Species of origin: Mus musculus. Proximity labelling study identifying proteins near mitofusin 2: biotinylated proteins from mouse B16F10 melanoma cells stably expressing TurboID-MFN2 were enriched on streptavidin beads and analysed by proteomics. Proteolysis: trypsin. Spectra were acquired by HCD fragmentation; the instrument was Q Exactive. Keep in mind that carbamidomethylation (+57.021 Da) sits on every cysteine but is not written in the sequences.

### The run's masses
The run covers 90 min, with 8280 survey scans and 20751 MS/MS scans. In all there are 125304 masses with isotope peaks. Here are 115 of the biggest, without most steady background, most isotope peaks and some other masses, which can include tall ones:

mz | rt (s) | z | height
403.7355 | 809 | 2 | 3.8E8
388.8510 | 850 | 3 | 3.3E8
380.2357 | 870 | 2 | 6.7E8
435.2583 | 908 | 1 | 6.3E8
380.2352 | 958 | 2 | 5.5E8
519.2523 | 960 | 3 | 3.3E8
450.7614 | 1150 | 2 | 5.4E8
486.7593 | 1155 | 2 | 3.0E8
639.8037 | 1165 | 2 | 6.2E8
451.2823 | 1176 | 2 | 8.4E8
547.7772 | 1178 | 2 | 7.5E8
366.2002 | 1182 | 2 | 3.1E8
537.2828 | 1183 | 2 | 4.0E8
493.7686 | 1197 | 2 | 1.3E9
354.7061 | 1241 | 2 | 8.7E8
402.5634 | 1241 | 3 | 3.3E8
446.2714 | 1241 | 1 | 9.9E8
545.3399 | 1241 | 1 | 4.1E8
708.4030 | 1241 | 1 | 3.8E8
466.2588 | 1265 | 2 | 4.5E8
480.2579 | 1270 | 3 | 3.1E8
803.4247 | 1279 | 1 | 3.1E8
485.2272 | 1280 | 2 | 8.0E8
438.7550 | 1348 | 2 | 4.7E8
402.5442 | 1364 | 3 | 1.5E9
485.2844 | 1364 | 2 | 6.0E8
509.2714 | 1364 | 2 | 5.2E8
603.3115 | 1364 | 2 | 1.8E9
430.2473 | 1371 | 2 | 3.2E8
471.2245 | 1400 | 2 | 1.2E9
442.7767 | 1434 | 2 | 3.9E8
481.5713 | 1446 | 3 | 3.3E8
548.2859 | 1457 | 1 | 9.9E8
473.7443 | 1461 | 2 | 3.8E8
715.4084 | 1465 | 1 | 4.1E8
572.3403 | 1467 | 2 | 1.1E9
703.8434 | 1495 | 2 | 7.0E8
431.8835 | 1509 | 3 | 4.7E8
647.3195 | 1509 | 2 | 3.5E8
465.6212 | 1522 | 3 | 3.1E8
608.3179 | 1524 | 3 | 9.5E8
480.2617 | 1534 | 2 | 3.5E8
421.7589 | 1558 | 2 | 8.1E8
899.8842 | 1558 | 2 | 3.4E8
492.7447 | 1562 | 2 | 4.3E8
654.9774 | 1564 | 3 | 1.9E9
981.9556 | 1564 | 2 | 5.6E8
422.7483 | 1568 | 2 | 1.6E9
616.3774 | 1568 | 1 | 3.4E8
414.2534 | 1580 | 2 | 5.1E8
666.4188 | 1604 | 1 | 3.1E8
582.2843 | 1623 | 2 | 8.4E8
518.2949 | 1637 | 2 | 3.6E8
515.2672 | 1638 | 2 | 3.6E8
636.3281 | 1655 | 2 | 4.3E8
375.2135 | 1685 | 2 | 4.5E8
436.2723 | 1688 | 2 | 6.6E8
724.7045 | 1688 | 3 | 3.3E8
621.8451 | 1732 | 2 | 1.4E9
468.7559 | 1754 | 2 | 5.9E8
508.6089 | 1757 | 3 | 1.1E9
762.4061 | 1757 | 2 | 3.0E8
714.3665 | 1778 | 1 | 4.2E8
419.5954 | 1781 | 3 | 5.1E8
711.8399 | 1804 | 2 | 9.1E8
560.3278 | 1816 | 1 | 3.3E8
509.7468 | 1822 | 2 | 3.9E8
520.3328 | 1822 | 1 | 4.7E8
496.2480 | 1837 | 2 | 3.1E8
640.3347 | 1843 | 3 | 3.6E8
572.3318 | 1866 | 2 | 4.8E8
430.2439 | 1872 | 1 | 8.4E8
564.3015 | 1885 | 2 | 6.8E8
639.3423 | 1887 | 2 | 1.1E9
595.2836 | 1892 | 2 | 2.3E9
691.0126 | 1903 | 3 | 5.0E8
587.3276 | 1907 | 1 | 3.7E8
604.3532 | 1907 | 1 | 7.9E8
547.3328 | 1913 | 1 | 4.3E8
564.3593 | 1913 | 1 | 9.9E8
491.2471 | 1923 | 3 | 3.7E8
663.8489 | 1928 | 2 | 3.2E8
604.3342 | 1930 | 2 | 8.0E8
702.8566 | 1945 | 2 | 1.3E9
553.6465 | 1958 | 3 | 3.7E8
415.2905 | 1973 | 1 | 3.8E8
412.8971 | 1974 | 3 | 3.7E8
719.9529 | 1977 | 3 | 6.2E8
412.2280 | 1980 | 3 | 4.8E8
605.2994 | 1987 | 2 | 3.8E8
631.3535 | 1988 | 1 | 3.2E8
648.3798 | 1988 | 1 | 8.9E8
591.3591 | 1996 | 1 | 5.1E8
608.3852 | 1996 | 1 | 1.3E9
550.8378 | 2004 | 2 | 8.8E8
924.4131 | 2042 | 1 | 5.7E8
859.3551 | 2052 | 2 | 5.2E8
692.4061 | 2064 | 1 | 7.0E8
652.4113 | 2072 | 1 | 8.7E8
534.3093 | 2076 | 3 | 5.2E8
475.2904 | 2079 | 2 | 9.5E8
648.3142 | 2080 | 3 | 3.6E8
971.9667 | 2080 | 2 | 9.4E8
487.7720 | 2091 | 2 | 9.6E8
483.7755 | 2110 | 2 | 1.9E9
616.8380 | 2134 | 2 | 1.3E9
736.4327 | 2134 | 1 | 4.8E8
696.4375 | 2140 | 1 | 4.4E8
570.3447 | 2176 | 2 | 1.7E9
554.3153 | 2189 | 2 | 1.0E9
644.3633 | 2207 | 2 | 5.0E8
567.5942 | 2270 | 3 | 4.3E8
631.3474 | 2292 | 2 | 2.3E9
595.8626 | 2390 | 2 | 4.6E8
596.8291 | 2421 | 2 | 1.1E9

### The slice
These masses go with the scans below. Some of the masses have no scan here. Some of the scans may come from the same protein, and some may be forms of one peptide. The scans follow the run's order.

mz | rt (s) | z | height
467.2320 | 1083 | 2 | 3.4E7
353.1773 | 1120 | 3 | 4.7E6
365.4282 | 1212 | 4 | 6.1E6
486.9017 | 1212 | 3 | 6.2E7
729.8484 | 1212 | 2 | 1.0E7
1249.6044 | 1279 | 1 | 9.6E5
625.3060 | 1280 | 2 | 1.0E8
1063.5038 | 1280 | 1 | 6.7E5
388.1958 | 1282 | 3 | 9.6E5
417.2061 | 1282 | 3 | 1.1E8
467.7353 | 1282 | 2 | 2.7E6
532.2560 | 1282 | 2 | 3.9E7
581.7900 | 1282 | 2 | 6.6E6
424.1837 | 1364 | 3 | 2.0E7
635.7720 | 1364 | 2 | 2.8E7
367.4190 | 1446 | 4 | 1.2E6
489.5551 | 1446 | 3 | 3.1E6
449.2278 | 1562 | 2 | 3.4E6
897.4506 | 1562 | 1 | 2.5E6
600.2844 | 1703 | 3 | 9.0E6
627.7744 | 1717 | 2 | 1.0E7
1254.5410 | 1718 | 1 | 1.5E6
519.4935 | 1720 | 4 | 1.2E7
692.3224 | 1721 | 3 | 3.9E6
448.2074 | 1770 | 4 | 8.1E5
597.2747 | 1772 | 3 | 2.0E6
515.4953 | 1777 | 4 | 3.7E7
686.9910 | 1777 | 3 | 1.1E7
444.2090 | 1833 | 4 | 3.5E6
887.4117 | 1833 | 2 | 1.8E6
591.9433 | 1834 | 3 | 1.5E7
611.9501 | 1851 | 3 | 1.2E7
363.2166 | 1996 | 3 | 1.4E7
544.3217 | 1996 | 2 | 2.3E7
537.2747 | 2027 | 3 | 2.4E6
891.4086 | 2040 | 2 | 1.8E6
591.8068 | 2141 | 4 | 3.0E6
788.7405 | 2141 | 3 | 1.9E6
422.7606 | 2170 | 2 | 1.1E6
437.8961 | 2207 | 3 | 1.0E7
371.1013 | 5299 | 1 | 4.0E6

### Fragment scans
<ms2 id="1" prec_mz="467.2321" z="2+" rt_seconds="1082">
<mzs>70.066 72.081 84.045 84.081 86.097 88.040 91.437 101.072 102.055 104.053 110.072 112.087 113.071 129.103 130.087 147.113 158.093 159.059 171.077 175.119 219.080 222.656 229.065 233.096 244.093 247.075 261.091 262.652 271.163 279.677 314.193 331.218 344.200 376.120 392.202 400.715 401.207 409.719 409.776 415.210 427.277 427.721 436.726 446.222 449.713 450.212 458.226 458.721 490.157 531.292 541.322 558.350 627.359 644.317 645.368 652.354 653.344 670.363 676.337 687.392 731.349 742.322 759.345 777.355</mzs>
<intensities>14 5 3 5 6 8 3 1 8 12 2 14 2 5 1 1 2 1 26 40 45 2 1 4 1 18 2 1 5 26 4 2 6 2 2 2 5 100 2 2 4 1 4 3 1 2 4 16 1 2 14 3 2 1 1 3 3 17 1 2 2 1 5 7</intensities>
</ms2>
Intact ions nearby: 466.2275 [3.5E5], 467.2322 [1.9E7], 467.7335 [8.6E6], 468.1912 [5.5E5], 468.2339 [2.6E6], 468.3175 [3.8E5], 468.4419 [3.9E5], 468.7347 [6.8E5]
Annotated peaks: 84.05 -> E-H2O immonium, 86.10 -> L/I immonium, 88.04 -> a1+, 102.06 -> E immonium, 104.05 -> M immonium, 112.09 -> R-NH3 immonium, 158.09 -> y1-NH3+, 175.12 -> y1+, 219.08 -> a2+, 229.07 -> b2-H2O+, 233.10 -> internal-ME-CO, 244.09 -> internal-EN, 247.08 -> b2+, 261.09 -> internal-ME, 271.16 -> y4-NH3++, 279.68 -> y4++, 314.19 -> y2-NH3+, 331.22 -> y2+, 344.20 -> y5++, 376.12 -> b3+, 400.72 -> y6-H2O++, 401.21 -> y6-NH3++, 409.72 -> y6++, 427.28 -> y3-NH3+, 458.23 -> precursor-H2O++, 458.72 -> precursor-NH3++, 490.16 -> b4+, 541.32 -> y4-NH3+, 558.35 -> y4+, 670.36 -> y5-NH3+, 687.39 -> y5+, 731.35 -> a6+, 742.32 -> b6-NH3+, 759.35 -> b6+
Peptide call: DMENLRR
Probability: 0.99

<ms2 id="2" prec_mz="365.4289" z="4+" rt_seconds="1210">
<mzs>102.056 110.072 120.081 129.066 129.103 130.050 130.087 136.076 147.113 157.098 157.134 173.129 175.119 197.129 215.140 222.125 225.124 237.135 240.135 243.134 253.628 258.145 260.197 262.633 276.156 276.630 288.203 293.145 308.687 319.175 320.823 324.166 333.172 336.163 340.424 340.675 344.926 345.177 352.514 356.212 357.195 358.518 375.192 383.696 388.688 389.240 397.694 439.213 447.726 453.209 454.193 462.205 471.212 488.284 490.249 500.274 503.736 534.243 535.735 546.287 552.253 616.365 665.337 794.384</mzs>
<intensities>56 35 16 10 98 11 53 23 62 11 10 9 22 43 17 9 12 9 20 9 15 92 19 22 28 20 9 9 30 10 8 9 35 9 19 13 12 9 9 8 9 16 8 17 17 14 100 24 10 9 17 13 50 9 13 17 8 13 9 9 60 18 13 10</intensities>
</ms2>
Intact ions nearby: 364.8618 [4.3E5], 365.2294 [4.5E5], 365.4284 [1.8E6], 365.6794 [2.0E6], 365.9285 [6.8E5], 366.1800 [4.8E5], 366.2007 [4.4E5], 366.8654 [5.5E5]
Annotated peaks: 102.06 -> a1+, 110.07 -> H immonium, 129.10 -> y1-H2O+, 130.09 -> y1-NH3+, 147.11 -> y1+, 215.14 -> internal-LE-CO, 225.12 -> internal-LE-H2O, 243.13 -> internal-LE, 258.15 -> y2-H2O+, 276.16 -> y2+, 276.63 -> b4++, 324.17 -> b5-H2O++, 333.17 -> b5++, 388.69 -> b6-H2O++, 389.24 -> y3+, 397.69 -> b6++, 462.21 -> b7-H2O++, 471.21 -> b7++, 500.27 -> y4-H2O+, 534.24 -> b4-H2O+, 535.74 -> b8++, 552.25 -> b4+, 665.34 -> b5+, 794.38 -> b6+
Peptide call: EREHLEM[+15.9949]ELEK
Probability: 0.99

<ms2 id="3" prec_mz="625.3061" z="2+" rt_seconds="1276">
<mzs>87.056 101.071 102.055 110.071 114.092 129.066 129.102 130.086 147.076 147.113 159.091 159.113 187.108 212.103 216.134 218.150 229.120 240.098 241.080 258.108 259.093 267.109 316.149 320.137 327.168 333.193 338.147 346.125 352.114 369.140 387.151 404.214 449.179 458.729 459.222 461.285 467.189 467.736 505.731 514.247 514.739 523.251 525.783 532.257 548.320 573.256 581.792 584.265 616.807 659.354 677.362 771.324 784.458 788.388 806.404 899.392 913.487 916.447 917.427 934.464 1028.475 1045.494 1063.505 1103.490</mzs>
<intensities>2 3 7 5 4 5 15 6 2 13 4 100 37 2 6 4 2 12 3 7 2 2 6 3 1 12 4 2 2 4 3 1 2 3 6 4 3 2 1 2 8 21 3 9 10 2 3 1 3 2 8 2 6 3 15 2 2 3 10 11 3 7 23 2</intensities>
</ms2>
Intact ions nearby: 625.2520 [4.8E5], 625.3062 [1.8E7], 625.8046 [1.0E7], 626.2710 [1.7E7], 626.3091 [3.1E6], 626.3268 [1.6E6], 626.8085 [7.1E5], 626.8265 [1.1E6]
Annotated peaks: 101.07 -> Q immonium, 102.06 -> E immonium, 129.10 -> y1-H2O+, 130.09 -> y1-NH3+, 147.11 -> y1+, 159.09 -> W immonium, 159.11 -> a2+, 187.11 -> b2+, 216.13 -> internal-SK, 229.12 -> internal-VE, 240.10 -> internal-EQ-H2O, 241.08 -> internal-EE-H2O, 258.11 -> internal-EQ, 259.09 -> internal-EE, 316.15 -> b3+, 333.19 -> y2+, 346.13 -> internal-EES, 369.14 -> internal-EQE-H2O, 387.15 -> internal-EQE, 458.73 -> y7-H2O++, 461.29 -> y3+, 467.74 -> y7++, 523.25 -> y8-H2O++, 532.26 -> y8++, 548.32 -> y4+, 573.26 -> b5+, 581.79 -> y9++, 659.35 -> y5-H2O+, 677.36 -> y5+, 771.32 -> b7-H2O+, 788.39 -> y6-H2O+, 806.40 -> y6+, 916.45 -> y7-H2O+, 917.43 -> b8+, 934.46 -> y7+, 1045.49 -> y8-H2O+, 1063.51 -> y8+, 1103.49 -> b9+
Peptide call: SVEQEESKWK
Probability: 0.99
Another precursor seems to contribute: EAHEPLAVADAK, charge 2, m/z 625.82; its peaks: 218.15 -> y2+, 338.15 -> b3+, 404.21 -> y4+, 467.19 -> b4+, 784.46 -> y8+

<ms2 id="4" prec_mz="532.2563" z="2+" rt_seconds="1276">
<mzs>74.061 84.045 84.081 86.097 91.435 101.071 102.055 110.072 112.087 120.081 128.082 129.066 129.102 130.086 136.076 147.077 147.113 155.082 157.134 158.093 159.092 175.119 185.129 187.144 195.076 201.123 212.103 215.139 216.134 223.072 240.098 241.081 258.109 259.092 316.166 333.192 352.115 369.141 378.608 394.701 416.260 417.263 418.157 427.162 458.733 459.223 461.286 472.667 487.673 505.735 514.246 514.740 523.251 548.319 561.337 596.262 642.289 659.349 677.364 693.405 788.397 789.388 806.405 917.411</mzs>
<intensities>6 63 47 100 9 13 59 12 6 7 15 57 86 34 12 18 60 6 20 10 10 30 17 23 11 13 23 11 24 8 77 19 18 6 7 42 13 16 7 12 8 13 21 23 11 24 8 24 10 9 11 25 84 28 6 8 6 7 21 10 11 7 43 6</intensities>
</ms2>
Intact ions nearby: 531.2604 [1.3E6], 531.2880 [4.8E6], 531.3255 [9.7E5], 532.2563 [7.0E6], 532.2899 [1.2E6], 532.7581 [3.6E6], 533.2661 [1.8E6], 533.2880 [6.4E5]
Relative to scan 3, this peptide measures about 186.10 Da lighter. The two peak together, so the shorter may have broken off the longer in the ion source. The peaks in common include scan 3's y1+, y2+, y3+, y4+, y5+ and y6+.
Annotated peaks: 84.05 -> E-H2O immonium, 84.08 -> K-NH3 immonium, 101.07 -> Q immonium, 102.06 -> a1+, 129.10 -> y1-H2O+, 130.09 -> y1-NH3+, 147.11 -> y1+, 159.09 -> W immonium, 216.13 -> internal-SK, 240.10 -> b2-H2O+, 241.08 -> b2-NH3+, 258.11 -> b2+, 259.09 -> internal-EE, 316.17 -> y2-NH3+, 333.19 -> y2+, 369.14 -> b3-H2O+, 394.70 -> y6-H2O++, 458.73 -> y7-H2O++, 459.22 -> y7-NH3++, 461.29 -> y3+, 523.25 -> precursor-H2O++, 548.32 -> y4+, 659.35 -> y5-H2O+, 677.36 -> y5+, 788.40 -> y6-H2O+, 806.41 -> y6+
Peptide call: EQEESKWK
Probability: 0.99

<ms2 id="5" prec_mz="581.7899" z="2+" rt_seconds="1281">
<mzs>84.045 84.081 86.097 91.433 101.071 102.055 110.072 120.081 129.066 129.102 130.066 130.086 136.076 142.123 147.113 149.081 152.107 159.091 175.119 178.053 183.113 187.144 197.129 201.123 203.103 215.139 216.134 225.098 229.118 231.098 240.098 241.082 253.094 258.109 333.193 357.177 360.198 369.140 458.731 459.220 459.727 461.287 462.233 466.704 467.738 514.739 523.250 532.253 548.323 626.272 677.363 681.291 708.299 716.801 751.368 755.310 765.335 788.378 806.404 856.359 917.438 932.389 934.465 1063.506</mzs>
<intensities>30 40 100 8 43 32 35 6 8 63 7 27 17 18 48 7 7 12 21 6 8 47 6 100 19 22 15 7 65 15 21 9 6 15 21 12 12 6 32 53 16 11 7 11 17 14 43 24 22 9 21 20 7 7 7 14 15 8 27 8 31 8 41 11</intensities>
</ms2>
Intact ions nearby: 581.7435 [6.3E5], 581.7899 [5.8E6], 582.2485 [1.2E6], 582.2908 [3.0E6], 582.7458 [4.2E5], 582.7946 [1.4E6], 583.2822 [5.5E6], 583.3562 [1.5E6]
Against scan 3, this peptide measures about 87.03 Da lighter. The two peak together, so the shorter may have broken off the longer in the ion source. The peaks in common include scan 3's y3+, y4+, y5+, y6+, y7+, y7++, y8+ and y8++. Moved by the same mass: scan 3's b3+ to 229.12 (b2+ here).
Annotated peaks: 84.05 -> E-H2O immonium, 84.08 -> K-NH3 immonium, 101.07 -> Q immonium, 102.06 -> E immonium, 129.10 -> y1-H2O+, 130.09 -> y1-NH3+, 147.11 -> y1+, 159.09 -> W immonium, 201.12 -> a2+, 216.13 -> internal-SK, 229.12 -> b2+, 240.10 -> internal-EQ-H2O, 258.11 -> internal-EQ, 333.19 -> y2+, 357.18 -> b3+, 458.73 -> y7-H2O++, 459.22 -> y7-NH3++, 461.29 -> y3+, 467.74 -> y7++, 523.25 -> y8-H2O++, 532.25 -> y8++, 548.32 -> y4+, 677.36 -> y5+, 806.40 -> y6+, 917.44 -> y7-NH3+, 934.47 -> y7+, 1063.51 -> y8+
Peptide call: VEQEESKWK
Probability: 0.99

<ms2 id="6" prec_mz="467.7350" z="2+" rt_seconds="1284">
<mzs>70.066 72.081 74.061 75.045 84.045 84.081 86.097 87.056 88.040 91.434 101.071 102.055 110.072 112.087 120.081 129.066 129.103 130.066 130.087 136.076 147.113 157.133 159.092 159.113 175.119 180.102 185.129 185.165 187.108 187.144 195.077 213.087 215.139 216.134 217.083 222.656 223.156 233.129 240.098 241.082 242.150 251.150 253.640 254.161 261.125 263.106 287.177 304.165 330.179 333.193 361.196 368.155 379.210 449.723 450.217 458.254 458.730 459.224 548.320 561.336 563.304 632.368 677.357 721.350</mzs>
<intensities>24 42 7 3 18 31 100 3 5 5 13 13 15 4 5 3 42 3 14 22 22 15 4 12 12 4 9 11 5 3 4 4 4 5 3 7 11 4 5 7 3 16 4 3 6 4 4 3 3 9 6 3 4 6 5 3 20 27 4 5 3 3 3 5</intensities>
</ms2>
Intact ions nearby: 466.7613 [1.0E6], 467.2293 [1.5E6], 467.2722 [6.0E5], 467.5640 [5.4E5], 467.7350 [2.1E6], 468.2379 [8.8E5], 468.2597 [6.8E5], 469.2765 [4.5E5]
Compared with scan 4, the neutral mass is about 129.04 Da lighter. The two peak together, so the shorter may have broken off the longer in the ion source. Shared peaks include scan 4's y1+, y2+, y4+ and y5+.
Annotated peaks: 84.05 -> E-H2O immonium, 84.08 -> K-NH3 immonium, 101.07 -> a1+, 102.06 -> E immonium, 129.10 -> y1-H2O+, 130.09 -> y1-NH3+, 147.11 -> y1+, 159.09 -> W immonium, 240.10 -> b2-H2O+, 241.08 -> b2-NH3+, 330.18 -> y5-H2O++, 333.19 -> y2+, 458.73 -> precursor-H2O++, 459.22 -> precursor-NH3++, 548.32 -> y4+, 677.36 -> y5+
Peptide call: QEESKWK
Probability: 0.60

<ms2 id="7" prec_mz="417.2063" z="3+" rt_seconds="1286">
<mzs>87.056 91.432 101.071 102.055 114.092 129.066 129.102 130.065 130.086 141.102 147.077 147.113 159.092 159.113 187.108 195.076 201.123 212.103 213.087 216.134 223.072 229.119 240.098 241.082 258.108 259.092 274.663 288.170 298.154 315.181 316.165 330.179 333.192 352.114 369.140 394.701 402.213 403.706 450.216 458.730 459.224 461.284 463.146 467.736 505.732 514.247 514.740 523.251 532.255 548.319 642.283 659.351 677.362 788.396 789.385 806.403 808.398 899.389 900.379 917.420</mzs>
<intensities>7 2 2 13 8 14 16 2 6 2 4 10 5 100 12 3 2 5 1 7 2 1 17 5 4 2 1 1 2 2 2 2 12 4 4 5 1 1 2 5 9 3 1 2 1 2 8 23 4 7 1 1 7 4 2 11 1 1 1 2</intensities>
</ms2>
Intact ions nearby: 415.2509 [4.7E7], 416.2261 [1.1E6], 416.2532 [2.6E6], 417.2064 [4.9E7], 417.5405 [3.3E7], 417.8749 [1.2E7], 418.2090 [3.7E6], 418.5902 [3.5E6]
The same neutral mass as scan 3, at another charge and at about the same time. Shared peaks include that scan's y1+, y2+, y3+, y4+, y5+, y6+, y7++ and y8++.
Annotated peaks: 101.07 -> Q immonium, 102.06 -> E immonium, 129.10 -> y1-H2O+, 130.09 -> y1-NH3+, 147.11 -> y1+, 159.09 -> W immonium, 159.11 -> a2+, 187.11 -> b2+, 201.12 -> internal-VE-CO, 216.13 -> internal-SK, 229.12 -> internal-VE, 240.10 -> internal-EQ-H2O, 241.08 -> internal-EE-H2O, 258.11 -> internal-EQ, 259.09 -> internal-EE, 274.66 -> y4++, 315.18 -> y2-H2O+, 316.17 -> y2-NH3+, 330.18 -> y5-H2O++, 333.19 -> y2+, 394.70 -> y6-H2O++, 402.21 -> internal-SKW, 403.71 -> y6++, 458.73 -> y7-H2O++, 459.22 -> y7-NH3++, 461.28 -> y3+, 467.74 -> y7++, 523.25 -> y8-H2O++, 532.26 -> y8++, 548.32 -> y4+, 659.35 -> y5-H2O+, 677.36 -> y5+, 788.40 -> y6-H2O+, 806.40 -> y6+, 917.42 -> b8+
Peptide call: SVEQEESKWK
Probability: 0.99

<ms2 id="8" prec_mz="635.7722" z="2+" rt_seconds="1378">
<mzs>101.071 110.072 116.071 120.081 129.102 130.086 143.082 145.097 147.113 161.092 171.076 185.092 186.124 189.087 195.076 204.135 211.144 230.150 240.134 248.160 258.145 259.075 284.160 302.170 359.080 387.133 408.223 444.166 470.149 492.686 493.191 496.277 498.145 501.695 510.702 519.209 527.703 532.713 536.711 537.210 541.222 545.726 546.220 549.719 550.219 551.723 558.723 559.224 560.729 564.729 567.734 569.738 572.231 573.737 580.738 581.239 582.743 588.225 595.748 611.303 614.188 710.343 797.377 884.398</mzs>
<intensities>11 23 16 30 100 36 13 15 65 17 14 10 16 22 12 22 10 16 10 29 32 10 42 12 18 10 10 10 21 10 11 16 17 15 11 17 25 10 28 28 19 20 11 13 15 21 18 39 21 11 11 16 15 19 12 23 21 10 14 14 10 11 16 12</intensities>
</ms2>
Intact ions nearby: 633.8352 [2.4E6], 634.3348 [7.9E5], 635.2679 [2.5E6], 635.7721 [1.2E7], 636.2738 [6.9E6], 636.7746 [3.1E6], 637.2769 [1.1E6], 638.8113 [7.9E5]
Annotated peaks: 101.07 -> Q immonium, 120.08 -> F immonium, 195.08 -> b2-CH4SO+, 259.08 -> b2+, 387.13 -> b3+, 710.34 -> y6+, 797.38 -> y7+
Peptide call: [-17.0265]-QM[+15.9949]QSSFTASER
Probability: 0.90

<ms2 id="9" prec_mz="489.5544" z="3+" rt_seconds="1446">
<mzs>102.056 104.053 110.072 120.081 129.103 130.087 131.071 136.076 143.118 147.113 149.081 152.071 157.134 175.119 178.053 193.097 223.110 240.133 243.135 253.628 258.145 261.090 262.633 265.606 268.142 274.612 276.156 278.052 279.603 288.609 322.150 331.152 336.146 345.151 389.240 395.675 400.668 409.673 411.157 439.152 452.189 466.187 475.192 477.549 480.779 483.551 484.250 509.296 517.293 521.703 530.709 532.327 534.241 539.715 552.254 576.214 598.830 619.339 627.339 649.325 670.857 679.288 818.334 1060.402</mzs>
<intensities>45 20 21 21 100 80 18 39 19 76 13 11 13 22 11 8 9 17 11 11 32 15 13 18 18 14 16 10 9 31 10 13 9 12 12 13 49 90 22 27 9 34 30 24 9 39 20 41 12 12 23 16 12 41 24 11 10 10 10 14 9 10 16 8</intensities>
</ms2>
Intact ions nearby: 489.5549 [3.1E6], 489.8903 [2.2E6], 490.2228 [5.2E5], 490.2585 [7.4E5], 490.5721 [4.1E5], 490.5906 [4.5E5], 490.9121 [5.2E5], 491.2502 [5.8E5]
Compared with scan 2, the neutral mass is about 7.95 Da heavier. Shared peaks include scan 2's y1+, y2+ and y3+. Moved by the same mass, divided by the ion's charge: scan 2's b7++ to 475.19, b8++ to 539.72.
Annotated peaks: 102.06 -> a1+, 104.05 -> M immonium, 110.07 -> H immonium, 129.10 -> y1-H2O+, 130.09 -> y1-NH3+, 147.11 -> y1+, 243.14 -> internal-LE, 258.15 -> y2-H2O+, 261.09 -> internal-EM, 268.14 -> b2-H2O+, 276.16 -> y2+, 279.60 -> b4-H2O++, 288.61 -> b4++, 336.15 -> b5-H2O++, 345.15 -> b5++, 389.24 -> y3+, 400.67 -> b6-H2O++, 409.67 -> b6++, 411.16 -> a3+, 439.15 -> b3+, 466.19 -> b7-H2O++, 475.19 -> b7++, 483.55 -> precursor-H2O+++, 530.71 -> b8-H2O++, 539.72 -> b8++, 576.21 -> b4+, 649.33 -> y5+, 818.33 -> b6+, 1060.40 -> b8-H2O+
Peptide call: EREHLEMELEK, carrying an aluminium ion in place of three protons (+23.958 Da) at an undetermined site
Probability: 0.90

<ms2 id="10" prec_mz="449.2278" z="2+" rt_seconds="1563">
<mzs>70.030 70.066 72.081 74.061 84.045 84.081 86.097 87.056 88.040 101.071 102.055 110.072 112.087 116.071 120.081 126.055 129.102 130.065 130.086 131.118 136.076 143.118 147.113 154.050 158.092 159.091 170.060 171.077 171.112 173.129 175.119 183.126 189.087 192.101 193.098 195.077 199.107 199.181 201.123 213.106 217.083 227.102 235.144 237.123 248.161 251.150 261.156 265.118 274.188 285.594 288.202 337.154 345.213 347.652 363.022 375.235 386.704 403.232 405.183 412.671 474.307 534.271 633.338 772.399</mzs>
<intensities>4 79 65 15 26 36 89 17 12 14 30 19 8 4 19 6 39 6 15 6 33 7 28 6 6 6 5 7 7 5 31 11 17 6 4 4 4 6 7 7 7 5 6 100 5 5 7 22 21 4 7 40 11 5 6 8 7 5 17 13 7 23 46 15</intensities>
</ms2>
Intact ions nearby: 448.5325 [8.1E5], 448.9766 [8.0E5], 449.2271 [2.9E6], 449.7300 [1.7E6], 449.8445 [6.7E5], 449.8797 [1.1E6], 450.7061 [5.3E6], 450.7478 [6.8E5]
Annotated peaks: 72.08 -> V immonium, 74.06 -> a1+, 84.05 -> E-H2O immonium, 102.06 -> E immonium, 112.09 -> R-NH3 immonium, 136.08 -> Y immonium, 158.09 -> y1-NH3+, 175.12 -> y1+, 237.12 -> a2+, 265.12 -> b2+, 274.19 -> y2+, 403.23 -> y3+, 534.27 -> y4+, 633.34 -> y5+
Peptide call: TYVMEVR
Probability: 0.99

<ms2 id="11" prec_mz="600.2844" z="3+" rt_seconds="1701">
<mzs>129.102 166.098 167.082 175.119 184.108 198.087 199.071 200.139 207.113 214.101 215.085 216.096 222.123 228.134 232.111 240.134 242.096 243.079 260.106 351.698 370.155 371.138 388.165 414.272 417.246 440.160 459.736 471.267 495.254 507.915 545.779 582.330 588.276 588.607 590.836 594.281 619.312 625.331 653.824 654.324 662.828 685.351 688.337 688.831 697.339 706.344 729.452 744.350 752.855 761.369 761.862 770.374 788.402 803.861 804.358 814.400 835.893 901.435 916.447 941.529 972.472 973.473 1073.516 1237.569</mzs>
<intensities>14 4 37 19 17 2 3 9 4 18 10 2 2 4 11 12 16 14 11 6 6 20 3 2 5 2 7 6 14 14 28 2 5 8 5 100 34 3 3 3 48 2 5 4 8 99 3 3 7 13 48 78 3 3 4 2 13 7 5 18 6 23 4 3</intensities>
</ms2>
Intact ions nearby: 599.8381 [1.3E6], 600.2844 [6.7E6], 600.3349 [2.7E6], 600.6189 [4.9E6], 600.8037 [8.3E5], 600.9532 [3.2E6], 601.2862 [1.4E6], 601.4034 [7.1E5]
Annotated peaks: 175.12 -> y1+, 198.09 -> internal-QS-H2O, 216.10 -> internal-QS, 232.11 -> a2+, 242.10 -> b2-H2O+, 243.08 -> b2-NH3+, 260.11 -> b2+, 351.70 -> y5++, 370.16 -> b3-H2O+, 371.14 -> b3-NH3+, 388.17 -> b3+, 417.25 -> y3+, 459.74 -> y7++, 495.25 -> y8++, 545.78 -> y9++, 594.28 -> precursor-H2O+++, 619.31 -> y10++, 653.82 -> y11-H2O++, 654.32 -> y11-H2O++ 13C, 662.83 -> y11++, 697.34 -> y12-H2O++, 706.34 -> y12++, 761.37 -> y13-H2O++, 761.86 -> y13-NH3++, 770.37 -> y13++, 803.86 -> b14-H2O++, 804.36 -> b14-NH3++, 814.40 -> y6-NH3+, 835.89 -> y14++, 901.44 -> y7-NH3+, 972.47 -> y8-NH3+, 1073.52 -> y9-NH3+
Peptide call: QMQSSFTASERELER
Probability: 0.99

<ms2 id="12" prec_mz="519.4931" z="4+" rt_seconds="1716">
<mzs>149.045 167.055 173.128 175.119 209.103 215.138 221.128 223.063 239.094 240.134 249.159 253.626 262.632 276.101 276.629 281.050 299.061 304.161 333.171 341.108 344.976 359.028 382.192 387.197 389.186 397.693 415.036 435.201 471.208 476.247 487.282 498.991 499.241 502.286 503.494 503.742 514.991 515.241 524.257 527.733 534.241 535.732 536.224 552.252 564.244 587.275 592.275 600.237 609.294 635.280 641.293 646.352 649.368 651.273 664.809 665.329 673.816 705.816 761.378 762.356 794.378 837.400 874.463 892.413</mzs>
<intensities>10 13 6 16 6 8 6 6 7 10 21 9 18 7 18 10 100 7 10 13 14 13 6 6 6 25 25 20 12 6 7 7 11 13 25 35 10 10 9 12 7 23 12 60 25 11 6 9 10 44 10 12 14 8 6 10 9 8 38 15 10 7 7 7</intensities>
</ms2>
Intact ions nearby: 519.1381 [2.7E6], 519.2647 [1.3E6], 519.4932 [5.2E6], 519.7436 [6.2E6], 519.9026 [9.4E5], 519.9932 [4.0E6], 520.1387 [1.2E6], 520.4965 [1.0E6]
Relative to scan 2, this peptide measures about 616.26 Da heavier. Shared peaks include scan 2's b4+, b4++, b5+, b5++, b6+, b6++, b7++ and b8++. Moved by the same mass: scan 2's y2+ to 892.41 (y7+ here).
Annotated peaks: 175.12 -> y1+, 276.63 -> b4++, 304.16 -> y2+, 333.17 -> b5++, 382.19 -> y6++, 387.20 -> a3+, 397.69 -> b6++, 435.20 -> y3+, 471.21 -> b7++, 503.49 -> precursor-CH4SO++++, 503.74 -> precursor-CH4SO++++ 13C, 514.99 -> precursor-H2O++++, 515.24 -> precursor-NH3++++, 524.26 -> a4+, 534.24 -> b4-H2O+, 535.73 -> b8++, 552.25 -> b4+, 564.24 -> y4+, 592.28 -> b9++, 609.29 -> y10-CH4SO++, 635.28 -> y5+, 641.29 -> y10++, 665.33 -> b5+, 673.82 -> y11-CH4SO++, 705.82 -> y11++, 762.36 -> y12++, 794.38 -> b6+, 892.41 -> y7+
Peptide call: EREHLEM[+15.9949]ELEKAEMER
Probability: 0.99

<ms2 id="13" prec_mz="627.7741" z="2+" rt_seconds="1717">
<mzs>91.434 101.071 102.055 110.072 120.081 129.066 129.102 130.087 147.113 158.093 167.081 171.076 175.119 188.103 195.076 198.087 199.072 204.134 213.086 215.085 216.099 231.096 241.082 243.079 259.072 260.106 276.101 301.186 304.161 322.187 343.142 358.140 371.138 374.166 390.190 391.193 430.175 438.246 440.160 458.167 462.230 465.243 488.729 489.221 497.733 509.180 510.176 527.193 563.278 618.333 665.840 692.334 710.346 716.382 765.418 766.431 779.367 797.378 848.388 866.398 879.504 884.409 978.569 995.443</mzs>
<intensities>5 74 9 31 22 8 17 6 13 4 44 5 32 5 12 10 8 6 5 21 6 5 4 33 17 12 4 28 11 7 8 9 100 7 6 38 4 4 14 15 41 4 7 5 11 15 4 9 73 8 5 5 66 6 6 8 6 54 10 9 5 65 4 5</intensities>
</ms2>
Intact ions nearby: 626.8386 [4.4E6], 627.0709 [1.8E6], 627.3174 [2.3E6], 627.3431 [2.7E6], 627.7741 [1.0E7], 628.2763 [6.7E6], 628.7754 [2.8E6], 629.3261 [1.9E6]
Relative to scan 8, this peptide measures about 16.00 Da lighter. Shared peaks include that scan's y6+ and y7+. Shifted by that mass: that scan's b2+ to 243.08, b3+ to 371.14.
Annotated peaks: 101.07 -> Q immonium, 102.06 -> E immonium, 120.08 -> F immonium, 158.09 -> y1-NH3+, 175.12 -> y1+, 188.10 -> internal-QS-CO, 198.09 -> internal-QS-H2O, 215.09 -> a2+, 216.10 -> internal-QS, 243.08 -> b2+, 260.11 -> internal-MQ, 304.16 -> y2+, 343.14 -> a3+, 371.14 -> b3+, 374.17 -> y3-NH3+, 390.19 -> y7-H2O++, 391.19 -> y3+, 430.18 -> a4+, 440.16 -> b4-H2O+, 458.17 -> b4+, 462.23 -> y4+, 497.73 -> y9-H2O++, 527.19 -> b5-H2O+, 563.28 -> y5+, 692.33 -> y6-H2O+, 710.35 -> y6+, 779.37 -> y7-H2O+, 797.38 -> y7+, 866.40 -> y8-H2O+, 884.41 -> y8+, 995.44 -> y9-NH3+
Peptide call: [-17.0265]-QMQSSFTASER
Probability: 0.99

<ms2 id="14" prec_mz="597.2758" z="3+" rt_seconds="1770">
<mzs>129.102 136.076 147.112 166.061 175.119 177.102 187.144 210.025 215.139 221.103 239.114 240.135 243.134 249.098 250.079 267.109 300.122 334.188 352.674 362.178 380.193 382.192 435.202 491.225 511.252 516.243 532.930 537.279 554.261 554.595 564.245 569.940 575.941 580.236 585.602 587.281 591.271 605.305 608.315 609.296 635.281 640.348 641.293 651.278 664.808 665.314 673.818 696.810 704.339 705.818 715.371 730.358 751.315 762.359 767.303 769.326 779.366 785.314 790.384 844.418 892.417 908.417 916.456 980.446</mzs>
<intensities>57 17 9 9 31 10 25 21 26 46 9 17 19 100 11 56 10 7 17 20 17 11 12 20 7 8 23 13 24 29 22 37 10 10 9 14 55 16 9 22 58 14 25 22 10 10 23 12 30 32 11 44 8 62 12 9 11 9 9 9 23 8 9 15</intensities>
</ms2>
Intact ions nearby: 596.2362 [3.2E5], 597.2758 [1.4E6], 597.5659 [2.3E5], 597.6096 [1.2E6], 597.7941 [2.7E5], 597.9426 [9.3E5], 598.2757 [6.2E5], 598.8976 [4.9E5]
Against scan 12, this peptide measures about 285.14 Da lighter. Shared peaks include scan 12's y3+, y4+, y5+, y6++, y7+, y10++, y11++ and y12++. Moved by the same mass: that scan's b4+ to 267.11 (b2+ here), b5+ to 380.19 (b3+ here).
Annotated peaks: 175.12 -> y1+, 215.14 -> internal-LE-CO, 239.11 -> a2+, 243.13 -> internal-LE, 249.10 -> b2-H2O+, 267.11 -> b2+, 362.18 -> b3-H2O+, 380.19 -> b3+, 382.19 -> y6++, 435.20 -> y3+, 491.23 -> b4-H2O+, 554.26 -> y13+++, 554.60 -> y13+++ 13C, 564.25 -> y4+, 575.94 -> precursor-CH4SO+++, 591.27 -> precursor-H2O+++, 609.30 -> y10-CH4SO++, 635.28 -> y5+, 641.29 -> y10++, 673.82 -> y11-CH4SO++, 696.81 -> y11-H2O++, 705.82 -> y11++, 730.36 -> y12-CH4SO++, 762.36 -> y12++, 767.30 -> b6-H2O+, 785.31 -> b6+, 892.42 -> y7+
Peptide call: EHLEM[+15.9949]ELEKAEMER
Probability: 0.98

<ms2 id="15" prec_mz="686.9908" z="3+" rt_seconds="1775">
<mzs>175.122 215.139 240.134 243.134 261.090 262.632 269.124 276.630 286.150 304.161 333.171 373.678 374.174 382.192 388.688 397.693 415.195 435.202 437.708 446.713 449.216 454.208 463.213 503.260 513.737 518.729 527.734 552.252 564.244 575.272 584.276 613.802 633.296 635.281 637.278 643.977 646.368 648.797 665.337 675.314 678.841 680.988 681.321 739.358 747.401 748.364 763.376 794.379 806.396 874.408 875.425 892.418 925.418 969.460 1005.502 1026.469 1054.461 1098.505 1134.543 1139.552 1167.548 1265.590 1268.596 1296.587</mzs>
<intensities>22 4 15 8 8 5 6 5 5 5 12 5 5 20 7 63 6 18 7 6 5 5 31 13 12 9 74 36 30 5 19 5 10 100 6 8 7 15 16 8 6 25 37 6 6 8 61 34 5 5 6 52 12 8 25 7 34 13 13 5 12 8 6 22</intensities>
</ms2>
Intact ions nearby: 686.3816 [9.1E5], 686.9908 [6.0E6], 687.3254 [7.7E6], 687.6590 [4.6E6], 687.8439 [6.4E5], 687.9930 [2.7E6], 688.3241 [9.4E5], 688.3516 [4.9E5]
Relative to scan 12, this peptide measures about 15.99 Da lighter. Shared peaks include scan 12's b6++, y1+, y2+, y3+, y4+, y5+, y6++ and y7+. Moved by the same mass, divided by the ion's charge: scan 12's b7++ to 463.21, b8++ to 527.73, b9++ to 584.28, y10++ to 633.30.
Annotated peaks: 175.12 -> y1+, 215.14 -> internal-LE-CO, 243.13 -> internal-LE, 261.09 -> internal-EM, 269.12 -> b2-NH3+, 276.63 -> b4++, 286.15 -> b2+, 304.16 -> y2+, 333.17 -> b5++, 373.68 -> y6-NH3++, 374.17 -> internal-LEM, 382.19 -> y6++, 388.69 -> b6-H2O++, 397.69 -> b6++, 415.20 -> b3+, 435.20 -> y3+, 437.71 -> y7-H2O++, 446.71 -> y7++, 454.21 -> b7-H2O++, 463.21 -> b7++, 503.26 -> y8++, 518.73 -> b8-H2O++, 527.73 -> b8++, 552.25 -> b4+, 564.24 -> y4+, 575.27 -> b9-H2O++, 584.28 -> b9++, 633.30 -> y10++, 635.28 -> y5+, 643.98 -> y15+++, 648.80 -> b10++, 665.34 -> b5+, 680.99 -> precursor-H2O+++, 681.32 -> precursor-NH3+++, 739.36 -> b12-H2O++, 748.36 -> b12++, 763.38 -> y6+, 794.38 -> b6+, 874.41 -> y7-H2O+, 892.42 -> y7+, 925.42 -> b7+, 1005.50 -> y8+, 1026.47 -> a8+, 1054.46 -> b8+, 1134.54 -> y9+, 1139.55 -> a9+, 1167.55 -> b9+, 1265.59 -> y10+, 1268.60 -> a10+, 1296.59 -> b10+
Peptide call: EREHLEMELEKAEMER
Probability: 0.95
Another precursor seems to contribute: FKEYCPQVFR, charge 2, m/z 687.34; its peaks: 646.37 -> y5+, 806.40 -> y6+, 969.46 -> y7+, 1098.51 -> y8+

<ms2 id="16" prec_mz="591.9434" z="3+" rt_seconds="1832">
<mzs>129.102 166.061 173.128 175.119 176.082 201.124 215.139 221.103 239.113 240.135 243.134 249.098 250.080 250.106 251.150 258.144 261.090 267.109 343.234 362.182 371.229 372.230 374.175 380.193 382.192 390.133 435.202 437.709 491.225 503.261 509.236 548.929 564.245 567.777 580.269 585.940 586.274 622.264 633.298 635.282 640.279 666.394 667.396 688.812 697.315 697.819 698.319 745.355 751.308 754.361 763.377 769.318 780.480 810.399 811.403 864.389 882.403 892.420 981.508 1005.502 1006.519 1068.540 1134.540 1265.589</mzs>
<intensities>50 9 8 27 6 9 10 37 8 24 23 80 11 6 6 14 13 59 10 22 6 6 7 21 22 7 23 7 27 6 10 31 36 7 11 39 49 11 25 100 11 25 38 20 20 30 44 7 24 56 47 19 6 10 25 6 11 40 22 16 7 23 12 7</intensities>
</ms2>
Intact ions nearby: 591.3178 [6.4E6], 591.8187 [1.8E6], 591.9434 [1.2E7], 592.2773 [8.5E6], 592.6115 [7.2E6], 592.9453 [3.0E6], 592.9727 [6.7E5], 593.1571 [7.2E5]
Against scan 14, this peptide measures about 16.00 Da lighter. The peaks in common include scan 14's b2+, b3+, y1+, y3+, y4+, y5+, y6++ and y7+. Moved by the same mass, divided by the ion's charge: that scan's b6+ to 769.32, y10++ to 633.30, y11++ to 697.82, y12++ to 754.36, y13+++ to 548.93.
Annotated peaks: 175.12 -> y1+, 215.14 -> internal-LE-CO, 239.11 -> a2+, 243.13 -> internal-LE, 249.10 -> b2-H2O+, 251.15 -> internal-HL, 261.09 -> internal-EM, 267.11 -> b2+, 362.18 -> b3-H2O+, 374.18 -> internal-LEM, 380.19 -> b3+, 382.19 -> y6++, 390.13 -> internal-EME, 435.20 -> y3+, 437.71 -> y7-H2O++, 491.23 -> b4-H2O+, 503.26 -> y8++, 509.24 -> b4+, 548.93 -> y13+++, 564.25 -> y4+, 567.78 -> y9++, 585.94 -> precursor-H2O+++, 586.27 -> precursor-NH3+++, 622.26 -> b5-H2O+, 633.30 -> y10++, 635.28 -> y5+, 640.28 -> b5+, 688.81 -> y11-H2O++, 697.82 -> y11++, 698.32 -> y11++ 13C, 751.31 -> b6-H2O+, 754.36 -> y12++, 763.38 -> y6+, 769.32 -> b6+, 864.39 -> b7-H2O+, 882.40 -> b7+, 892.42 -> y7+, 1005.50 -> y8+, 1134.54 -> y9+, 1265.59 -> y10+
Peptide call: EHLEMELEKAEMER
Probability: 0.99
Another precursor seems to contribute: ISGLIYEETR, charge 2, m/z 590.82; its peaks: 201.12 -> b2+, 258.14 -> b3+, 371.23 -> b4+, 697.32 -> y5+, 810.40 -> y6+

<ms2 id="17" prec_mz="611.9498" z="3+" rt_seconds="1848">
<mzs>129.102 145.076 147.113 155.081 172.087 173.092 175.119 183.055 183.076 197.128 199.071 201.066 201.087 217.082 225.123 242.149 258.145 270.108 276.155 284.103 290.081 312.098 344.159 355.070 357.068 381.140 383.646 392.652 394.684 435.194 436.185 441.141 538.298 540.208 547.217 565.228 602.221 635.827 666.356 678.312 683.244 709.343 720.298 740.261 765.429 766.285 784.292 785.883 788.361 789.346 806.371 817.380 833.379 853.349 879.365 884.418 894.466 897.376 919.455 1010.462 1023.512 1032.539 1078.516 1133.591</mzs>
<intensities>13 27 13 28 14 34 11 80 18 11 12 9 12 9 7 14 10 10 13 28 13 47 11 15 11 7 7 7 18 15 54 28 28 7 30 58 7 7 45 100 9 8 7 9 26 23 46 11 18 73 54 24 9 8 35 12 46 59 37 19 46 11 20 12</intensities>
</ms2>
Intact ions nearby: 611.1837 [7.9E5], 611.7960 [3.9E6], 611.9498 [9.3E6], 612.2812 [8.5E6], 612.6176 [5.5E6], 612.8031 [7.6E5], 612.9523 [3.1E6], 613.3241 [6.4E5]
Annotated peaks: 129.10 -> y1-H2O+, 147.11 -> y1+, 173.09 -> a2+, 183.08 -> b2-H2O+, 199.07 -> internal-SE-H2O, 201.09 -> b2+, 217.08 -> internal-SE, 242.15 -> internal-LQ, 258.15 -> y2-H2O+, 270.11 -> b3-H2O+, 276.16 -> y2+, 290.08 -> internal-EC, 392.65 -> b7-H2O++, 394.68 -> y6-H2O++, 436.19 -> y3+, 547.22 -> y4-H2O+, 565.23 -> y4+, 635.83 -> y10++, 678.31 -> y5+, 683.24 -> b6-H2O+, 709.34 -> y11++, 784.29 -> b7-H2O+, 788.36 -> y6-H2O+, 789.35 -> y6-NH3+, 806.37 -> y6+, 817.38 -> y13++, 897.38 -> b8-H2O+, 919.46 -> y7+, 1010.46 -> b9-H2O+, 1032.54 -> y8+, 1133.59 -> y9+
Peptide call: EASEM[+15.9949]HTLLQLECEK
Probability: 0.99

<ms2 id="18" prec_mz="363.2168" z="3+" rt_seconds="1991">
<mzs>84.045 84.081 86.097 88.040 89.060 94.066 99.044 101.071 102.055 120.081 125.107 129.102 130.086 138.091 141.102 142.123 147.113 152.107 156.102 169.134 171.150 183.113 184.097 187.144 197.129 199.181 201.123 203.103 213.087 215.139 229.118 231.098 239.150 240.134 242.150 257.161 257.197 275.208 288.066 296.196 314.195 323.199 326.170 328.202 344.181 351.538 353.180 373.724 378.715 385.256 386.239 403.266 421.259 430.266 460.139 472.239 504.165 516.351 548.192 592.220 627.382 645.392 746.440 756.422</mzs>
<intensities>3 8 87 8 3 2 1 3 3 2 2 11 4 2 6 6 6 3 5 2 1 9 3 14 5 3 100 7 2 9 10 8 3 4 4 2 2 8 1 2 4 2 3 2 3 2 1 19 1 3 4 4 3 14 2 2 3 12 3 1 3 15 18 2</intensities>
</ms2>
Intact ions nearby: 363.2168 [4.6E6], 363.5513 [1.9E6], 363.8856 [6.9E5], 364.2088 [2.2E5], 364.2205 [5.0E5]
Annotated peaks: 84.05 -> E-H2O immonium, 84.08 -> K-NH3 immonium, 86.10 -> L/I immonium, 88.04 -> a1+, 101.07 -> Q immonium, 102.06 -> E immonium, 129.10 -> y1-H2O+, 130.09 -> y1-NH3+, 147.11 -> y1+, 187.14 -> internal-LT-CO, 197.13 -> internal-LT-H2O, 201.12 -> a2+, 203.10 -> internal-TE-CO, 213.09 -> internal-TE-H2O, 215.14 -> internal-LT, 229.12 -> b2+, 231.10 -> internal-TE, 242.15 -> internal-LQ, 257.16 -> internal-QK, 257.20 -> y2-H2O+, 275.21 -> y2+, 314.20 -> y5-H2O++, 323.20 -> y5++, 326.17 -> internal-LTE-H2O, 344.18 -> internal-LTE, 373.72 -> y6++, 385.26 -> y3-H2O+, 386.24 -> y3-NH3+, 403.27 -> y3+, 421.26 -> y7-H2O++, 430.27 -> y7++, 472.24 -> internal-TELQ, 516.35 -> y4+, 627.38 -> y5-H2O+, 645.39 -> y5+, 746.44 -> y6+
Peptide call: DLLTELQKK
Probability: 0.99

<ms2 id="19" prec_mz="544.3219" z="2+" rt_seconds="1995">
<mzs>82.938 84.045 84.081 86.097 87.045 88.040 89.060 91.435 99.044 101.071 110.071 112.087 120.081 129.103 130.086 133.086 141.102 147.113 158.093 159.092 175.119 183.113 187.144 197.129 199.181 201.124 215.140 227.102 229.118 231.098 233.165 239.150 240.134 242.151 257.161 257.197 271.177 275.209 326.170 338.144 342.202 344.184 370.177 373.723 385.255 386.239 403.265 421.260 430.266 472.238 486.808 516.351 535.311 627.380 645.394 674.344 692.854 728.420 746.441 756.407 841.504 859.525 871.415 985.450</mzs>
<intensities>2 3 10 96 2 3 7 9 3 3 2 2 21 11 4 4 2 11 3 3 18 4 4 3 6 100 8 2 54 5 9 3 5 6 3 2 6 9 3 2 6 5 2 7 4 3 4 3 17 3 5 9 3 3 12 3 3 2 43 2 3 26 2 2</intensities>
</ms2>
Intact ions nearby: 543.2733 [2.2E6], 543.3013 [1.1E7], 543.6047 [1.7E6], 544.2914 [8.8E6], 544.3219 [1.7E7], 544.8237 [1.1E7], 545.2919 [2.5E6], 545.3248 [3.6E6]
Same neutral mass as scan 18, at another charge and at about the same time. Shared peaks include scan 18's y1+, y2+, y3+, y4+, y5+, y6+, y6++ and y7++.
Annotated peaks: 84.05 -> E-H2O immonium, 84.08 -> K-NH3 immonium, 86.10 -> L/I immonium, 88.04 -> a1+, 101.07 -> Q immonium, 129.10 -> y1-H2O+, 130.09 -> y1-NH3+, 147.11 -> y1+, 187.14 -> internal-LT-CO, 197.13 -> internal-LT-H2O, 201.12 -> a2+, 215.14 -> internal-LT, 229.12 -> b2+, 231.10 -> internal-TE, 242.15 -> internal-LQ, 257.16 -> internal-QK, 257.20 -> y2-H2O+, 275.21 -> y2+, 326.17 -> internal-LTE-H2O, 342.20 -> b3+, 344.18 -> internal-LTE, 373.72 -> y6++, 385.26 -> y3-H2O+, 386.24 -> y3-NH3+, 403.27 -> y3+, 421.26 -> y7-H2O++, 430.27 -> y7++, 472.24 -> internal-TELQ, 486.81 -> y8++, 516.35 -> y4+, 535.31 -> precursor-H2O++, 627.38 -> y5-H2O+, 645.39 -> y5+, 746.44 -> y6+, 859.53 -> y7+
Peptide call: DLLTELQKK
Probability: 0.99

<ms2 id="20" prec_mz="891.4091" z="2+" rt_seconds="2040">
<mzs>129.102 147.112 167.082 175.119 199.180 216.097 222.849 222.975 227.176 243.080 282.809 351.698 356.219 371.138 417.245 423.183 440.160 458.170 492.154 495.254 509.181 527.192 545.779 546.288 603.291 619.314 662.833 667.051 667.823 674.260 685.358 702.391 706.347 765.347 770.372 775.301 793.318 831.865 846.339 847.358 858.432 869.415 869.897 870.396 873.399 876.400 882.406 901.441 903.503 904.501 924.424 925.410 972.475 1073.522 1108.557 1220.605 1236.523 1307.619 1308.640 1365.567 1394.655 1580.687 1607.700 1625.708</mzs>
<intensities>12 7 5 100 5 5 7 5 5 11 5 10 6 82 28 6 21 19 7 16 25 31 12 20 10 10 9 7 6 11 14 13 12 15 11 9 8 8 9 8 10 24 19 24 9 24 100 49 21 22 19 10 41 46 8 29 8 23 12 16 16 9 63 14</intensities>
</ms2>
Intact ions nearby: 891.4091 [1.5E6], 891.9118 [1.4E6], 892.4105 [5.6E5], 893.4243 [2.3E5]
Compared with scan 11, the neutral mass is about 17.03 Da lighter. The peaks in common include scan 11's y1+, y3+, y8++, y9++, y10++, y11++, y12++ and y13++. Moved by the same mass: scan 11's b2+ to 243.08, b3+ to 371.14.
Annotated peaks: 175.12 -> y1+, 216.10 -> internal-QS, 243.08 -> b2+, 371.14 -> b3+, 417.25 -> y3+, 440.16 -> b4-H2O+, 458.17 -> b4+, 495.25 -> y8++, 527.19 -> b5-H2O+, 545.78 -> y9++, 546.29 -> y4+, 619.31 -> y10++, 662.83 -> y11++, 674.26 -> b6-H2O+, 685.36 -> y5-NH3+, 702.39 -> y5+, 706.35 -> y12++, 770.37 -> y13++, 775.30 -> b7-H2O+, 793.32 -> b7+, 846.34 -> b8-H2O+, 882.41 -> precursor-H2O++, 901.44 -> y7-NH3+, 972.48 -> y8-NH3+, 1073.52 -> y9-NH3+, 1236.52 -> b11+, 1307.62 -> y11-NH3+, 1365.57 -> b12+, 1394.66 -> y12-NH3+, 1607.70 -> b14+
Peptide call: [-17.0265]-QMQSSFTASERELER
Probability: 0.99

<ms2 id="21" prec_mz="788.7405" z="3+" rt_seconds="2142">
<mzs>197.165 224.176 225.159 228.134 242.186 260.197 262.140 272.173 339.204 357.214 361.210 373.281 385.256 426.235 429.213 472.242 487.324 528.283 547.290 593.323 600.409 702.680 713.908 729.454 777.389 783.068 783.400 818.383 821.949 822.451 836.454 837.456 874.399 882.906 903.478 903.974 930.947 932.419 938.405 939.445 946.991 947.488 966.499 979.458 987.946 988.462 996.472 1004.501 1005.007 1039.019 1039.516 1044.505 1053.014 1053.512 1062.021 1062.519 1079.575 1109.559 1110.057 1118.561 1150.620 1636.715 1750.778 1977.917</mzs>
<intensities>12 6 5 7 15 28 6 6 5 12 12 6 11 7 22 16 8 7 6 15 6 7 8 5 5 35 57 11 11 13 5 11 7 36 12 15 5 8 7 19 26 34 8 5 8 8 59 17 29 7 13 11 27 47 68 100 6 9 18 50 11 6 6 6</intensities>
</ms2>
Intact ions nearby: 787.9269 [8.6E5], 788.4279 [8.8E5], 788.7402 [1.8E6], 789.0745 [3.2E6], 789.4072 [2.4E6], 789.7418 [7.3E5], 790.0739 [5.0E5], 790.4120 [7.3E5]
Annotated peaks: 224.18 -> b2-H2O+, 225.16 -> b2-NH3+, 228.13 -> internal-LN, 242.19 -> b2+, 260.20 -> y2+, 339.20 -> b3-H2O+, 357.21 -> b3+, 373.28 -> y3+, 472.24 -> b4+, 487.32 -> y4+, 600.41 -> y5+, 713.91 -> y12++, 729.45 -> y6+, 783.07 -> precursor-NH3+++, 783.40 -> precursor-NH3+++ 13C, 818.38 -> b14++, 821.95 -> y14++, 822.45 -> y14++ 13C, 874.40 -> b15-NH3++, 882.91 -> b15++, 903.48 -> y15++, 903.97 -> y15++ 13C, 930.95 -> b16-NH3++, 938.41 -> b8+, 939.45 -> b16++, 946.99 -> y16++, 947.49 -> y16++ 13C, 987.95 -> b17-NH3++, 996.47 -> b17++, 1004.50 -> y17++, 1005.01 -> y17++ 13C, 1044.51 -> b18-NH3++, 1053.01 -> b18++, 1053.51 -> y18-NH3++, 1062.02 -> y18++, 1062.52 -> y18++ 13C, 1109.56 -> b19++, 1110.06 -> y19-NH3++, 1118.56 -> y19++
Peptide call: KLDDSYSEAVRQNEELNLLK
Probability: 0.99

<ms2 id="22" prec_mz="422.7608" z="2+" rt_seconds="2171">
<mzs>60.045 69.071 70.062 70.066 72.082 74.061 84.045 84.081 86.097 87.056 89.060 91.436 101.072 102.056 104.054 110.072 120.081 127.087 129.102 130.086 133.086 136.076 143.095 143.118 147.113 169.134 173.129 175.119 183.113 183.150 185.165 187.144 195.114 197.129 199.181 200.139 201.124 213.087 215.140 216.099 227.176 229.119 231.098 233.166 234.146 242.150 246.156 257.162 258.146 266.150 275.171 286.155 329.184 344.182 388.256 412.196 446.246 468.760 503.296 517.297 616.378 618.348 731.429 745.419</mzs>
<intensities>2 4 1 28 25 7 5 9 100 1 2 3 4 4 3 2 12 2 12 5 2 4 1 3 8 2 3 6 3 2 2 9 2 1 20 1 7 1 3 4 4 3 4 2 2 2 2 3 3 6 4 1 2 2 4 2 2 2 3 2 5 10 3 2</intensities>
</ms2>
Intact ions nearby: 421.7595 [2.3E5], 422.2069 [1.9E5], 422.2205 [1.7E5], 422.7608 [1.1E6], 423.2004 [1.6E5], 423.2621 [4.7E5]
Annotated peaks: 74.06 -> T immonium, 84.05 -> E-H2O immonium, 84.08 -> K-NH3 immonium, 86.10 -> L/I immonium, 101.07 -> Q immonium, 102.06 -> E immonium, 129.10 -> y1-H2O+, 130.09 -> y1-NH3+, 147.11 -> y1+, 187.14 -> internal-LT-CO, 197.13 -> internal-LT-H2O, 199.18 -> a2+, 213.09 -> internal-TE-H2O, 215.14 -> internal-LT, 227.18 -> b2+, 231.10 -> internal-TE, 242.15 -> internal-LQ, 257.16 -> y2-H2O+, 258.15 -> y2-NH3+, 275.17 -> y2+, 344.18 -> internal-LTE, 388.26 -> y3+, 517.30 -> y4+, 618.35 -> y5+, 731.43 -> y6+
Peptide call: LLTELQK
Probability: 0.95

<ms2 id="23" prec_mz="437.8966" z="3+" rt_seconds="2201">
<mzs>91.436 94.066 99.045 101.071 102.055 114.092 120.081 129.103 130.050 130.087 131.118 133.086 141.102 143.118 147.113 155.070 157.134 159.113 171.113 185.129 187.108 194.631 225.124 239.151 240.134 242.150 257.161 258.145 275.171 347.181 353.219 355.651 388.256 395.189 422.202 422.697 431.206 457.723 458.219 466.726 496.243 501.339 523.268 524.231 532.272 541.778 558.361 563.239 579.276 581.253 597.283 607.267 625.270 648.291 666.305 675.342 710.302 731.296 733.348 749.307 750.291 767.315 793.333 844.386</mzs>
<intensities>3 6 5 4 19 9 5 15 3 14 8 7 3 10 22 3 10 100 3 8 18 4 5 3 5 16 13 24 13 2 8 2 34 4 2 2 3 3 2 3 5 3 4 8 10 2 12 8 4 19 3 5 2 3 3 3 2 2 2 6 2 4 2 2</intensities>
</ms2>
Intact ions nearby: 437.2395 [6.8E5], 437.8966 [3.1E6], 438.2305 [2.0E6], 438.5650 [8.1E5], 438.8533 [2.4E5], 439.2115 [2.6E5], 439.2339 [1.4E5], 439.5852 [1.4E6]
Annotated peaks: 101.07 -> Q immonium, 102.06 -> E immonium, 129.10 -> y1-H2O+, 130.09 -> y1-NH3+, 143.12 -> internal-GI-CO, 147.11 -> y1+, 157.13 -> internal-LA-CO, 159.11 -> a2+, 171.11 -> internal-GI, 185.13 -> internal-LA, 187.11 -> b2+, 194.63 -> y3++, 242.15 -> internal-LQ, 257.16 -> y2-H2O+, 258.15 -> y2-NH3+, 275.17 -> y2+, 353.22 -> b4-H2O+, 388.26 -> y3+, 501.34 -> y4+, 524.23 -> b5+, 558.36 -> y5+, 607.27 -> b6-H2O+, 793.33 -> b8-H2O+
Peptide call: SVLAETEGILQK and an aluminium ion in place of three protons (+23.958 Da), position not fixed by the fragments
Probability: 0.90

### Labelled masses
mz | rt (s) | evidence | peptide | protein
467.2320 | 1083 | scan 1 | DMENLRR | Ktn1
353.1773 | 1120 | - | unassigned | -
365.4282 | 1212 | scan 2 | EREHLEM[+15.9949]ELEK | Ktn1
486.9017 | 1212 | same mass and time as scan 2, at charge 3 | EREHLEM[+15.9949]ELEK | Ktn1
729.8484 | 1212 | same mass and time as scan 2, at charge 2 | EREHLEM[+15.9949]ELEK | Ktn1
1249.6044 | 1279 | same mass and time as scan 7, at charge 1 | SVEQEESKWK | Ktn1
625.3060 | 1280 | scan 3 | SVEQEESKWK | Ktn1
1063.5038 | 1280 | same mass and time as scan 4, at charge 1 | EQEESKWK | Ktn1
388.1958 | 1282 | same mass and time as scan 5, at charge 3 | VEQEESKWK | Ktn1
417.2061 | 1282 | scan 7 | SVEQEESKWK | Ktn1
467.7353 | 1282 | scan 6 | QEESKWK (uncertain) | Ktn1, if the peptide is right
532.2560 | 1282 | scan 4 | EQEESKWK | Ktn1
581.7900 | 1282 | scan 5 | VEQEESKWK | Ktn1
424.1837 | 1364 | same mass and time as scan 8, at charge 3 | [-17.0265]-QM[+15.9949]QSSFTASER | Ktn1
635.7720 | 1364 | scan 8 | [-17.0265]-QM[+15.9949]QSSFTASER | Ktn1
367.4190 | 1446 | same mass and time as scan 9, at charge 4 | EREHLEMELEK and an aluminium ion in place of three protons (+23.958 Da), position not fixed by the fragments | Ktn1
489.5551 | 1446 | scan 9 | EREHLEMELEK with an aluminium ion in place of three protons (+23.958 Da) (unlocalised) | Ktn1
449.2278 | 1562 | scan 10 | TYVMEVR | Ktn1
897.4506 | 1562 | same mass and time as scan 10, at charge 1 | TYVMEVR | Ktn1
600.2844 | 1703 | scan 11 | QMQSSFTASERELER | Ktn1
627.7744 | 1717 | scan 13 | [-17.0265]-QMQSSFTASER | Ktn1
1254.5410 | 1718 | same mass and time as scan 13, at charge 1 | [-17.0265]-QMQSSFTASER | Ktn1
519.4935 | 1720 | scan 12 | EREHLEM[+15.9949]ELEKAEMER | Ktn1
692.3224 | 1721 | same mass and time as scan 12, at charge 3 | EREHLEM[+15.9949]ELEKAEMER | Ktn1
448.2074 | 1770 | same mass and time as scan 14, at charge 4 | EHLEM[+15.9949]ELEKAEMER | Ktn1
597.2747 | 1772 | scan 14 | EHLEM[+15.9949]ELEKAEMER | Ktn1
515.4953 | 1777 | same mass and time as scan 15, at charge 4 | EREHLEMELEKAEMER | Ktn1
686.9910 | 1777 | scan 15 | EREHLEMELEKAEMER | Ktn1
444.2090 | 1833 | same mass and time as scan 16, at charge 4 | EHLEMELEKAEMER | Ktn1
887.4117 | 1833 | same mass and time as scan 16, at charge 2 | EHLEMELEKAEMER | Ktn1
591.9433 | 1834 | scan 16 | EHLEMELEKAEMER | Ktn1
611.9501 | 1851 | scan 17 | EASEM[+15.9949]HTLLQLECEK | Ktn1
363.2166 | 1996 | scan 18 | DLLTELQKK | Ktn1
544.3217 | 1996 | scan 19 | DLLTELQKK | Ktn1
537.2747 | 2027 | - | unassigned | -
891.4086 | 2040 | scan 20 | [-17.0265]-QMQSSFTASERELER | Ktn1
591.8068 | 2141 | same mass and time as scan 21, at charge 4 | KLDDSYSEAVRQNEELNLLK | Ktn1
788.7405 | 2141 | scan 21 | KLDDSYSEAVRQNEELNLLK | Ktn1
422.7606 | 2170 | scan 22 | LLTELQK | Ktn1
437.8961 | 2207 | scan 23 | SVLAETEGILQK + an aluminium ion in place of three protons (+23.958 Da) (site open) | Ktn1
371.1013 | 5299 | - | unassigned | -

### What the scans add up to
- Scans 1, 2, 3, 4, 5, 7, 8, 9, 10, 11, 12, 13, 14, 15, 16, 17, 18, 19, 20, 21, 22 and 23: 15 peptides of Kinectin (Ktn1, Q61595). These scans cover residues 1100-1114, 1117-1128, 1132-1141, 1153-1167, 1174-1196, 1198-1204 and 1208-1235 of its 1327 residues. Scan 6 may belong here too.